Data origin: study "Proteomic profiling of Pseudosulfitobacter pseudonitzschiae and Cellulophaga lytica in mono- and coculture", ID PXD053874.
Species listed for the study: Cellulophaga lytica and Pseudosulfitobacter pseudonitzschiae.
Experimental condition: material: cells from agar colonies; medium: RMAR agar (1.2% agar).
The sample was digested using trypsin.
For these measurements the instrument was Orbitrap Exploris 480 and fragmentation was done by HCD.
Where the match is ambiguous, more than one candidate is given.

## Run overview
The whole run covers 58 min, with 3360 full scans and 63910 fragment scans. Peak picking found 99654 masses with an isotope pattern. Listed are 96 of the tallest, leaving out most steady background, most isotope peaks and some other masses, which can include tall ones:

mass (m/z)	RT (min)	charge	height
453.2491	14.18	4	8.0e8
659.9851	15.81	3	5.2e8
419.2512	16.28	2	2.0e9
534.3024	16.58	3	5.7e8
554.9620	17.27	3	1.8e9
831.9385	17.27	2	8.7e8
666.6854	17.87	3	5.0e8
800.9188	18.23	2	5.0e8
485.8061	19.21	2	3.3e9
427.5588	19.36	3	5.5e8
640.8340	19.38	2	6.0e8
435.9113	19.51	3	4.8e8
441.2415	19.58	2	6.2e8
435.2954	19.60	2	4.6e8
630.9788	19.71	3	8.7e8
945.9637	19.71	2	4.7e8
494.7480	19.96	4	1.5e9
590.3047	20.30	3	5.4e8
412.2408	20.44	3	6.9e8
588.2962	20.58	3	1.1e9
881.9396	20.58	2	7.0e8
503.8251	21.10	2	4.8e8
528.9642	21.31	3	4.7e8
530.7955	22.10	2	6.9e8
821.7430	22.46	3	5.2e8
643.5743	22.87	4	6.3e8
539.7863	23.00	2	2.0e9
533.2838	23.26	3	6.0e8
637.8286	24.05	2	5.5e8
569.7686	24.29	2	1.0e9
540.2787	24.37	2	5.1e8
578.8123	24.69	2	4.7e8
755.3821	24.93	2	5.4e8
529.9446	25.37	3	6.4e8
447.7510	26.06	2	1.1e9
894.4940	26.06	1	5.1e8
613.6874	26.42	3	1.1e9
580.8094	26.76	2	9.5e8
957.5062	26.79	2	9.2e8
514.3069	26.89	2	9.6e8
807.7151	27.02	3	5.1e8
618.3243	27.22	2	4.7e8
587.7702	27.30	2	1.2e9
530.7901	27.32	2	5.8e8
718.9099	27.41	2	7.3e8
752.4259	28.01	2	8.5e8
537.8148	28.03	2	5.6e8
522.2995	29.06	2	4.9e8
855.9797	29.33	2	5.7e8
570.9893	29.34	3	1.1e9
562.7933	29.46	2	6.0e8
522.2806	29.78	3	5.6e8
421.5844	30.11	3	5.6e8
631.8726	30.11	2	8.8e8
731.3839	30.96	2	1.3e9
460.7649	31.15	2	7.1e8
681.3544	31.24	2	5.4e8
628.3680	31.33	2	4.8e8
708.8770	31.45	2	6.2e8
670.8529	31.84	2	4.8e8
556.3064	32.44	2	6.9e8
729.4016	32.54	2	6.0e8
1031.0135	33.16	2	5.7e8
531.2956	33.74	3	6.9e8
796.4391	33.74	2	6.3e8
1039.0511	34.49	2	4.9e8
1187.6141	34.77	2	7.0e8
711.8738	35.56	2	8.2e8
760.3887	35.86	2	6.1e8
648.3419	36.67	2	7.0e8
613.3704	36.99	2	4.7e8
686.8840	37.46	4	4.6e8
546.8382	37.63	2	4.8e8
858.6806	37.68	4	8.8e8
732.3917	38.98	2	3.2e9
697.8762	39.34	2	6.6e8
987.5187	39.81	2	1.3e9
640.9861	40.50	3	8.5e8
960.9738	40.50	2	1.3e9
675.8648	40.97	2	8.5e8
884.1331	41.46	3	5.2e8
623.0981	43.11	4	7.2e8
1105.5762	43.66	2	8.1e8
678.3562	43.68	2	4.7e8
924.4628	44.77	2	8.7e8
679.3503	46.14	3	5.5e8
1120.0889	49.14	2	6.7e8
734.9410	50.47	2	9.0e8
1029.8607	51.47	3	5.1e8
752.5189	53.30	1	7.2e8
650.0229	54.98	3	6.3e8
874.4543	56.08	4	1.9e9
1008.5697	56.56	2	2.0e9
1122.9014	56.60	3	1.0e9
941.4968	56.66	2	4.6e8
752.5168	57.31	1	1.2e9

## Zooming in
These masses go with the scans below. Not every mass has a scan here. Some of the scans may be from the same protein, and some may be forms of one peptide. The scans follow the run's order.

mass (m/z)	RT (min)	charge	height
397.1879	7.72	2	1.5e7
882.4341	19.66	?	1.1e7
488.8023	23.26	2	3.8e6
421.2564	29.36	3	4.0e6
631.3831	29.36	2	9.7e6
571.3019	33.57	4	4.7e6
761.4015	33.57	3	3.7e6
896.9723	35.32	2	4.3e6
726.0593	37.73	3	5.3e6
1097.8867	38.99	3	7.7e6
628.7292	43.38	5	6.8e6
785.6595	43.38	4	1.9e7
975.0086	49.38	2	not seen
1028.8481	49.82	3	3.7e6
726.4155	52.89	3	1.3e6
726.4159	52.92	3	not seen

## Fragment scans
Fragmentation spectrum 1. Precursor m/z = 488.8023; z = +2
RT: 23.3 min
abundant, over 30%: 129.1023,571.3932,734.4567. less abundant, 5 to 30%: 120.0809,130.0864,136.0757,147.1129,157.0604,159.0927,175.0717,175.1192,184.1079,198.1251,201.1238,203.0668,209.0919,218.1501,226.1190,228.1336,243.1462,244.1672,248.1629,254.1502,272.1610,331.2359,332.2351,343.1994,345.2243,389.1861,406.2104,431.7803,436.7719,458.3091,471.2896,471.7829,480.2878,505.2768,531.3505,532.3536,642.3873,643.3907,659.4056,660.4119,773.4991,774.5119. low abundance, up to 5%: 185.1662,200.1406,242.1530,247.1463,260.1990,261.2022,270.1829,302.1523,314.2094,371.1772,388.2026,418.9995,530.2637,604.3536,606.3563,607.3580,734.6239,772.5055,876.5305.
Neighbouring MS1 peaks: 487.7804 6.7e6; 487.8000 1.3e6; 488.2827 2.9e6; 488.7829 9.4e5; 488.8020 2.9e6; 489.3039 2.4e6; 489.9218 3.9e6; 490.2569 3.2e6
First choice: NKYLIGLR - 0.99
From: Fatty acid hydroxylase (Celly_0461, F0R9H4)
Peak identities: [(136.0757, "imm(Y)"), (175.1192, "y1"), (226.1190, "b2-NH3"), (243.1462, "b2"), (345.2243, "y3"), (388.2026, "b3-H2O"), (389.1861, "b3-NH3"), (406.2104, "b3"), (431.7803, "y7++"), (458.3091, "y4"), (480.2878, "prec-NH3++"), (571.3932, "y5"), (734.4567, "y6")]

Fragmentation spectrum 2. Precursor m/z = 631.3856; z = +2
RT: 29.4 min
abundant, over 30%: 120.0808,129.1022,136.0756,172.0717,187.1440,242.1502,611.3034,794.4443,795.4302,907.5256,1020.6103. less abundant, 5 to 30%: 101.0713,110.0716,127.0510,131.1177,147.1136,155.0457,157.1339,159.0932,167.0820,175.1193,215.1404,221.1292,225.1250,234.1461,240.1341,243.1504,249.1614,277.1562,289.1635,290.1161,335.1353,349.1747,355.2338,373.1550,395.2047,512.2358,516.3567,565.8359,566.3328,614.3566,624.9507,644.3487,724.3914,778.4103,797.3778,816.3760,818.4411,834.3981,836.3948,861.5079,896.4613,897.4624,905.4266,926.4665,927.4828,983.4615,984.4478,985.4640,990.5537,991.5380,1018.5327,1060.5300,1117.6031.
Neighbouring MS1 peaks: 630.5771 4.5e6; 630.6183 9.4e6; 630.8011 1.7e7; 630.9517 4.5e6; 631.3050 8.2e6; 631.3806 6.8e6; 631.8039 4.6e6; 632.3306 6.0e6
First choice: LQLLYDLQKK - 0.90
From: DNA repair protein RecN (Celly_3289, F0RF89)
Peak identities: [(101.0713, "imm(Q)"), (129.1022, "y1-H2O"), (136.0756, "imm(Y)"), (147.1136, "y1"), (225.1250, "b2-NH3"), (242.1502, "b2"), (355.2338, "b3"), (516.3567, "y4"), (565.8359, "y9-H2O++"), (566.3328, "y9-NH3++"), (614.3566, "b5-NH3"), (794.4443, "y6"), (907.5256, "y7"), (1020.6103, "y8")]
Probable co-eluting peptide: GNYMAIVYDSK, 2+, precursor 630.80. Ions: b2 172.0717, y2 234.1461, b3 335.1353, y3 349.1747, y4 512.2358, y5 611.3034, y6 724.3914, y7 795.4302, y8 926.4665

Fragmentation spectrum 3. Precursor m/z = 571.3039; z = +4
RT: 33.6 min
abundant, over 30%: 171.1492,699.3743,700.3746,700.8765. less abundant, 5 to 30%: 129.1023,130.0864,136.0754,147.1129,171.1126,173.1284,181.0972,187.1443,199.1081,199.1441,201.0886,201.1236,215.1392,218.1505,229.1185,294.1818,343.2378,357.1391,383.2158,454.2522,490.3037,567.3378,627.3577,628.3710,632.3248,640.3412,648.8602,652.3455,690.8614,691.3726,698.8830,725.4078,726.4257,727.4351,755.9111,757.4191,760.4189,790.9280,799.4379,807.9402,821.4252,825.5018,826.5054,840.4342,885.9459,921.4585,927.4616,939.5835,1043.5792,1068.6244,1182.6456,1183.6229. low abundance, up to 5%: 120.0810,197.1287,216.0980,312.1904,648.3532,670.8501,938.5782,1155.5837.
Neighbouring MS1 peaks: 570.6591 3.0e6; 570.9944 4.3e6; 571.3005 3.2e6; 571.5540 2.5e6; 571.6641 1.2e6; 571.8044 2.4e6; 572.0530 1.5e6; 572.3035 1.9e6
First choice: VVELAEMLGGKDLSDSAIAHAR - 0.99
From: DNA repair protein RecN (Celly_3289, F0RF89)
Peak identities: [(171.1492, "a2"), (199.1441, "b2"), (383.2158, "y3"), (454.2522, "y4"), (567.3378, "y5"), (652.3455, "y19+++"), (670.8501, "y13++"), (725.4078, "y7"), (755.9111, "y15++"), (821.4252, "y16++"), (840.4342, "y8"), (885.9459, "y17++"), (921.4585, "y18++"), (927.4616, "y9"), (1155.5837, "y11")]

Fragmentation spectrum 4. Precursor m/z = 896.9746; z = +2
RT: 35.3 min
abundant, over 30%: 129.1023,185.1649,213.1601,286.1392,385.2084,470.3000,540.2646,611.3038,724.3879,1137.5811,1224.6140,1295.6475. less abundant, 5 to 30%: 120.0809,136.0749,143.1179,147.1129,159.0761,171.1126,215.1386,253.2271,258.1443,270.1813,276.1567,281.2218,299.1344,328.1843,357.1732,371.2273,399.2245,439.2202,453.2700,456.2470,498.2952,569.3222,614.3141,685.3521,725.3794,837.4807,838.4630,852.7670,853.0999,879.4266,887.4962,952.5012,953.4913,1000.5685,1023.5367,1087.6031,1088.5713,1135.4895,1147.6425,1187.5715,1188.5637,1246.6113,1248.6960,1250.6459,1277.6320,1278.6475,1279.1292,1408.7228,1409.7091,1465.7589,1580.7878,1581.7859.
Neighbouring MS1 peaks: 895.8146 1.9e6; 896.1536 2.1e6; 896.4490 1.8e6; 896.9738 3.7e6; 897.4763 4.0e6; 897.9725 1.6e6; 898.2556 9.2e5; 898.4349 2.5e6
First choice: VIDGLASNADLLATYEK - 0.99
From: DNA repair protein RecN (Celly_3289, F0RF89)
Peak identities: [(129.1023, "y1-H2O"), (136.0749, "imm(Y)"), (143.1179, "GL-CO internal"), (147.1129, "y1"), (159.0761, "AS internal"), (171.1126, "GL internal"), (185.1649, "a2"), (213.1601, "b2"), (258.1443, "y2-H2O"), (276.1567, "y2"), (286.1392, "IDG internal"), (328.1843, "b3"), (385.2084, "b4"), (399.2245, "IDGL internal"), (439.2202, "y3"), (470.3000, "a5"), (498.2952, "b5"), (540.2646, "y4"), (569.3222, "b6"), (611.3038, "y5"), (724.3879, "y6"), (837.4807, "y7"), (952.5012, "y8"), (1023.5367, "y9"), (1137.5811, "y10"), (1224.6140, "y11"), (1277.6320, "y12-H2O"), (1295.6475, "y12"), (1408.7228, "y13"), (1465.7589, "y14"), (1580.7878, "y15"), (1581.7859, "y15 iso1")]

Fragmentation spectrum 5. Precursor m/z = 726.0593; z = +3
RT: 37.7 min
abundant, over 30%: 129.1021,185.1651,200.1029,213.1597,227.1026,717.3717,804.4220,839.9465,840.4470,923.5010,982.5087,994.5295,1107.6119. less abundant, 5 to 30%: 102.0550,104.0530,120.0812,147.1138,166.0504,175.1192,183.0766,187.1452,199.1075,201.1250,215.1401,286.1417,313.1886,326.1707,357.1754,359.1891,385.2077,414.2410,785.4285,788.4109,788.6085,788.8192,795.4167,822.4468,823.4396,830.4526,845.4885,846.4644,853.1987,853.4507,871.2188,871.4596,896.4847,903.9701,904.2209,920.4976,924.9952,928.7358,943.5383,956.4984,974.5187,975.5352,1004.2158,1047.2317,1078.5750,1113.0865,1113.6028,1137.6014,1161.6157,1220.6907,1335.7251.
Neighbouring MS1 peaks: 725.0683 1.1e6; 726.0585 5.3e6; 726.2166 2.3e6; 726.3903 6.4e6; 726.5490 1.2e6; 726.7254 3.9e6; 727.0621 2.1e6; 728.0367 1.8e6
Relative to scan 4, the neutral mass is about 383.22 Da heavier. The peaks in common include scan 4's b2 and b4. Moved by the same mass: scan 4's y3 to 822.4468 (y6 here), y4 to 923.5010 (y7 here), y5 to 994.5295 (y8 here), y6 to 1107.6119 (y9 here), y7 to 1220.6907 (y10 here).
First choice: VIDGLASNADLLATYEKNLR - 0.99
From: DNA repair protein RecN (Celly_3289, F0RF89)
Peak identities: [(102.0550, "imm(E)"), (175.1192, "y1"), (185.1651, "a2"), (213.1597, "b2"), (286.1417, "IDG internal"), (357.1754, "DGLA internal"), (385.2077, "b4"), (795.4167, "y14-H2O++"), (804.4220, "y14++"), (822.4468, "y6"), (839.9465, "y15++"), (840.4470, "y15++ iso1"), (896.4847, "y16++"), (923.5010, "y7"), (924.9952, "y17++"), (982.5087, "y18++"), (994.5295, "y8"), (1107.6119, "y9"), (1220.6907, "y10"), (1335.7251, "y11")]

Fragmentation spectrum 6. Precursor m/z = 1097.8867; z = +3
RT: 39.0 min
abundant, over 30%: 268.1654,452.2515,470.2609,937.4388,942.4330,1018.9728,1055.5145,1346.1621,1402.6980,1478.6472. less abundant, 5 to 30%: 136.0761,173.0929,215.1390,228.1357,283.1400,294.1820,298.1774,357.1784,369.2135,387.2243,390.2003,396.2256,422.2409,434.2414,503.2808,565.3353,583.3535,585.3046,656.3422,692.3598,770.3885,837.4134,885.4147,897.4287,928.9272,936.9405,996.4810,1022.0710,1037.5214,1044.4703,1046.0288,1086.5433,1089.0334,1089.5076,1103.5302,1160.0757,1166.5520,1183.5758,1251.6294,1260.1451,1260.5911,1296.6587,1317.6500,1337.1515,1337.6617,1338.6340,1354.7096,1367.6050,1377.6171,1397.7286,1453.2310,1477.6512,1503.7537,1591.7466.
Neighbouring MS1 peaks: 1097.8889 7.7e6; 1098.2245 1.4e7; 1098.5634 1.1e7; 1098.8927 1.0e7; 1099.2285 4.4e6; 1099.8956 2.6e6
First choice: ATLTTLGDSLIDVHSQNQTLQLGDNAYQFK - 0.99
From: DNA repair protein RecN (Celly_3289, F0RF89)
Peak identities: [(136.0761, "imm(Y)"), (173.0929, "b2"), (215.1390, "TL internal"), (268.1654, "b3-H2O"), (294.1820, "y2"), (369.2135, "b4-H2O"), (387.2243, "b4"), (422.2409, "y3"), (470.2609, "b5-H2O"), (583.3535, "b6-H2O"), (585.3046, "y4"), (656.3422, "y5"), (770.3885, "y6"), (885.4147, "y7"), (942.4330, "y8"), (996.4810, "y17++"), (1037.5214, "y9-H2O"), (1046.0288, "y18++"), (1055.5145, "y9"), (1103.5302, "y19++"), (1160.0757, "y20++"), (1166.5520, "y10-NH3"), (1183.5758, "y10"), (1251.6294, "y22-NH3++"), (1260.1451, "y22++"), (1296.6587, "y11"), (1317.6500, "y23++"), (1337.1515, "y24-H2O++"), (1337.6617, "y24-NH3++"), (1346.1621, "y24++"), (1397.7286, "y12"), (1402.6980, "y25++"), (1453.2310, "y26++"), (1503.7537, "y27++")]

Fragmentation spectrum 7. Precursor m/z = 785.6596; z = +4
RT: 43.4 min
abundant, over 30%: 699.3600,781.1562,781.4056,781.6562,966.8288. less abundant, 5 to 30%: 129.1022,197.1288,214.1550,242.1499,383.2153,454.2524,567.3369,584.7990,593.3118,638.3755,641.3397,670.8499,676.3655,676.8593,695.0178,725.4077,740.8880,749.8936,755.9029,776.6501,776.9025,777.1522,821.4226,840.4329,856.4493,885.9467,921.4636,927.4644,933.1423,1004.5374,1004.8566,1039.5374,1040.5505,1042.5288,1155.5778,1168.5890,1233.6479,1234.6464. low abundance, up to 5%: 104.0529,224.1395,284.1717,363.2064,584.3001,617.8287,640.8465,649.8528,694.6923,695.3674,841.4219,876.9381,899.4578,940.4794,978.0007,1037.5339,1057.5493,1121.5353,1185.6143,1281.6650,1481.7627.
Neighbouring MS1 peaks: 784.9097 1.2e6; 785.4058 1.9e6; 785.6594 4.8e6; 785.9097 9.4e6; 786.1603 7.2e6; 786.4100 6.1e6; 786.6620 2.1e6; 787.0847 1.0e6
Relative to scan 3, the neutral mass is about 857.42 Da heavier. Shared peaks include scan 3's y8, y9, y11, y13++, y15++, y16++, y17++ and y18++.
First choice: QLTTEERVVELAEMLGGKDLSDSAIAHAR - 0.99
From: DNA repair protein RecN (Celly_3289, F0RF89)
Peak identities: [(104.0529, "imm(M)"), (214.1550, "a2"), (224.1395, "b2-H2O"), (242.1499, "b2"), (284.1717, "y5++"), (363.2064, "y7++"), (383.2153, "y3"), (454.2524, "y4"), (567.3369, "y5"), (584.3001, "b10-H2O++"), (584.7990, "b10-NH3++"), (593.3118, "b10++"), (638.3755, "y6"), (640.8465, "b11-H2O++"), (641.3397, "b11-NH3++"), (649.8528, "b11++"), (670.8499, "y13++"), (676.3655, "b12-H2O++"), (676.8593, "b12-NH3++"), (699.3600, "y14++"), (725.4077, "y7"), (740.8880, "b13-H2O++"), (749.8936, "b13++"), (755.9029, "y15++"), (781.1562, "prec-H2O++++"), (781.4056, "prec-NH3++++"), (781.6562, "prec-NH3++++ iso1"), (821.4226, "y16++"), (840.4329, "y8"), (856.4493, "y24+++"), (876.9381, "y17-H2O++"), (885.9467, "y17++"), (899.4578, "y25+++"), (921.4636, "y18++"), (927.4644, "y9"), (933.1423, "y26+++"), (940.4794, "b8-NH3"), (966.8288, "y27+++"), (978.0007, "y19++"), (1039.5374, "b9-NH3"), (1040.5505, "y10"), (1042.5288, "y20++"), (1155.5778, "y11"), (1168.5890, "b10-NH3"), (1185.6143, "b10"), (1281.6650, "b11-NH3"), (1481.7627, "b13-NH3")]

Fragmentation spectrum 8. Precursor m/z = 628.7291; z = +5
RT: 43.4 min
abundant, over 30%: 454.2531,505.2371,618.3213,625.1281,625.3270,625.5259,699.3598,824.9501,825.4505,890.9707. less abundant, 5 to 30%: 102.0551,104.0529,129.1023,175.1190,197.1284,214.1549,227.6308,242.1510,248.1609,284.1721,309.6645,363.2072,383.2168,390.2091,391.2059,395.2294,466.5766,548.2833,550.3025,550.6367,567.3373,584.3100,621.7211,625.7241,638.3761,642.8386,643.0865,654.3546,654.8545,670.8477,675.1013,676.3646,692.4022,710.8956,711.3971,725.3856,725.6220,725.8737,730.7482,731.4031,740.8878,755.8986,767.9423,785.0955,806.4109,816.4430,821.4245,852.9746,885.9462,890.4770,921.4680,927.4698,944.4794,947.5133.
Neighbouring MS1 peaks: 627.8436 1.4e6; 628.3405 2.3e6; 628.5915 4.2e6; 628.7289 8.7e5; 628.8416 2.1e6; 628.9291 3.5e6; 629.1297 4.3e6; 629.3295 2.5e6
Same neutral mass as scan 7, at another charge and at about the same time. Recurring here: that scan's y7++, y9, y13++, y14++, y15++, y16++, y17++ and y18++.
First choice: QLTTEERVVELAEMLGGKDLSDSAIAHAR - 0.99
From: DNA repair protein RecN (Celly_3289, F0RF89)
Peak identities: [(102.0551, "imm(E)"), (104.0529, "imm(M)"), (175.1190, "y1"), (214.1549, "a2"), (227.6308, "y4++"), (242.1510, "b2"), (284.1721, "y5++"), (363.2072, "y7++"), (383.2168, "y3"), (454.2531, "y4"), (466.5766, "y14+++"), (567.3373, "y5"), (584.3100, "b10-H2O++"), (625.1281, "prec-H2O^5"), (625.3270, "prec-NH3^5"), (625.5259, "prec-NH3^5 iso1"), (625.7241, "prec-NH3^5 iso2"), (638.3761, "y6"), (670.8477, "y13++"), (676.3646, "b12-H2O++"), (699.3598, "y14++"), (740.8878, "b13-H2O++"), (755.8986, "y15++"), (806.4109, "b14-H2O++"), (821.4245, "y16++"), (885.9462, "y17++"), (921.4680, "y18++"), (927.4698, "y9")]
Probable co-eluting peptide: TKVKLDEIDHQILDMLIDNTR, 4+, precursor 628.34. Ions: y3 390.2091, y4 505.2371, y5 618.3213, y6 731.4031

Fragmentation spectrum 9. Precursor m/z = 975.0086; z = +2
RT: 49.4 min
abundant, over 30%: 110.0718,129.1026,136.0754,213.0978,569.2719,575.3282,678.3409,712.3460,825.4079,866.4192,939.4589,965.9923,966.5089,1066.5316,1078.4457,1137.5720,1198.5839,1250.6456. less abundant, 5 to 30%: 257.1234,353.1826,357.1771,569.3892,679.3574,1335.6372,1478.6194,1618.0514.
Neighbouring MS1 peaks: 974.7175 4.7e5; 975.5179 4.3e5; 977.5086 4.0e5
First choice: QQLESILASLGMPSAEFK - 0.90
From: DNA repair protein RecN (Celly_3289, F0RF89)
Peak identities: [(129.1026, "y1-H2O"), (257.1234, "b2"), (353.1826, "b3-NH3"), (678.3409, "y6"), (866.4192, "y8"), (965.9923, "prec-H2O++"), (966.5089, "prec-NH3++"), (1066.5316, "y10"), (1137.5720, "y11"), (1250.6456, "y12")]

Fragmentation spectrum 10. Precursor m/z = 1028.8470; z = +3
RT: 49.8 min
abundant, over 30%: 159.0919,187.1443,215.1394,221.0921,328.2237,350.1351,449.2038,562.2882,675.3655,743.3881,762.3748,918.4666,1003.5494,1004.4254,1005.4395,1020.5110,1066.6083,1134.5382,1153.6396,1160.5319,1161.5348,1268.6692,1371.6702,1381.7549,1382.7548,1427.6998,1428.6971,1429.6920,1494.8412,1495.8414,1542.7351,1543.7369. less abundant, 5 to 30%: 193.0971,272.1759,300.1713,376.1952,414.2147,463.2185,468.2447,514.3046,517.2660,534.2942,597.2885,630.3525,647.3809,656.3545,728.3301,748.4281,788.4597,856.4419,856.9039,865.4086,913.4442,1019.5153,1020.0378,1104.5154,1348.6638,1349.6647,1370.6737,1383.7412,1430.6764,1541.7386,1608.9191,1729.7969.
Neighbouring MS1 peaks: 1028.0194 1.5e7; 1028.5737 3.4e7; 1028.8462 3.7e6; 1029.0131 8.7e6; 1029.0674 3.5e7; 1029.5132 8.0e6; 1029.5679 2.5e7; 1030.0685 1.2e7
First choice: AVLAKYEDLPTLMFDEIDTGVSGEISNR isolated at M+1 - 0.60
From: DNA repair protein RecN (Celly_3289, F0RF89), if the peptide is right
Peak identities: [(376.1952, "y3"), (762.3748, "y7"), (918.4666, "y9"), (1003.5494, "b9"), (1019.5153, "y10"), (1020.5110, "y10 iso1"), (1134.5382, "y11")]

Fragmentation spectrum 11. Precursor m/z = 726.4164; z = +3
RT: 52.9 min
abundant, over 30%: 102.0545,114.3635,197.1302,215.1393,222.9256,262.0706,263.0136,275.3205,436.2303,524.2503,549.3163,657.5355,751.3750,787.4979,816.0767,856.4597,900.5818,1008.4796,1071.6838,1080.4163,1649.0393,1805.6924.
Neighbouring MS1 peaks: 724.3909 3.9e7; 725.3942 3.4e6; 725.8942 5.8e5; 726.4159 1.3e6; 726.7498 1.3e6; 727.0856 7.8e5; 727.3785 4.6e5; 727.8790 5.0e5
First choice: GHQLISDEQVGILTLLAELK - 0.90
From: DNA repair protein RecN (Celly_3289, F0RF89)
Peak identities: [(102.0545, "imm(E)"), (436.2303, "b4"), (549.3163, "b5"), (751.3750, "b7"), (787.4979, "y7"), (900.5818, "y8"), (1008.4796, "b9")]

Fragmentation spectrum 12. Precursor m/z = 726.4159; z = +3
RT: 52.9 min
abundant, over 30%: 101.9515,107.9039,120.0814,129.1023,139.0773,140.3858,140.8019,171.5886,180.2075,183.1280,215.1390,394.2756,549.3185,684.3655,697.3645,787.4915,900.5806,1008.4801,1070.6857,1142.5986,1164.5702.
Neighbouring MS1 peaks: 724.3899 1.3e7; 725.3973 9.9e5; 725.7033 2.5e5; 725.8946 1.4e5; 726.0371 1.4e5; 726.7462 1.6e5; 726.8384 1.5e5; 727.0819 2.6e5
The same precursor as scan 11 and at about the same time. The peaks in common include that scan's b5, b9, y7 and y8.
First choice: GHQLISDEQVGILTLLAELK - 0.90
From: DNA repair protein RecN (Celly_3289, F0RF89)
Peak identities: [(129.1023, "y1-H2O"), (215.1390, "LT internal"), (549.3185, "b5"), (787.4915, "y7"), (900.5806, "y8"), (1008.4801, "b9"), (1070.6857, "y10"), (1164.5702, "b11")]

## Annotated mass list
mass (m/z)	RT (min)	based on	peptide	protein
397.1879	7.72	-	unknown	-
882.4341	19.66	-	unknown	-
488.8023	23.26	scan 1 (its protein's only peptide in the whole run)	NKYLIGLR	Fatty acid hydroxylase (F0R9H4) (rests on one peptide)
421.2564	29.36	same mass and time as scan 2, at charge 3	LQLLYDLQKK	DNA repair protein RecN (F0RF89)
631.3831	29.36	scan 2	LQLLYDLQKK	DNA repair protein RecN (F0RF89)
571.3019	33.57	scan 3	VVELAEMLGGKDLSDSAIAHAR	DNA repair protein RecN (F0RF89)
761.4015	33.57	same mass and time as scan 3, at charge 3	VVELAEMLGGKDLSDSAIAHAR	DNA repair protein RecN (F0RF89)
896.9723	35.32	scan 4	VIDGLASNADLLATYEK	DNA repair protein RecN (F0RF89)
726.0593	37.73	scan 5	VIDGLASNADLLATYEKNLR	DNA repair protein RecN (F0RF89)
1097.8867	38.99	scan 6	ATLTTLGDSLIDVHSQNQTLQLGDNAYQFK	DNA repair protein RecN (F0RF89)
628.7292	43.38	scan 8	QLTTEERVVELAEMLGGKDLSDSAIAHAR	DNA repair protein RecN (F0RF89)
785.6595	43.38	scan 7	QLTTEERVVELAEMLGGKDLSDSAIAHAR	DNA repair protein RecN (F0RF89)
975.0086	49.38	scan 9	QQLESILASLGMPSAEFK	DNA repair protein RecN (F0RF89)
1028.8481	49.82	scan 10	AVLAKYEDLPTLMFDEIDTGVSGEISNR isolated at M+1 (uncertain)	DNA repair protein RecN (F0RF89), if the peptide is right
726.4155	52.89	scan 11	GHQLISDEQVGILTLLAELK	DNA repair protein RecN (F0RF89)
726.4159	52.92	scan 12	GHQLISDEQVGILTLLAELK	DNA repair protein RecN (F0RF89)

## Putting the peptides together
- Scans 2, 3, 4, 5, 6, 7, 8, 9, 11 and 12: 8 peptides of DNA repair protein RecN (Celly_3289, F0RF89). These scans cover residues 114-163, 229-248, 303-312, 376-393 and 518-546 of its 550 residues. Scan 10 may belong here too.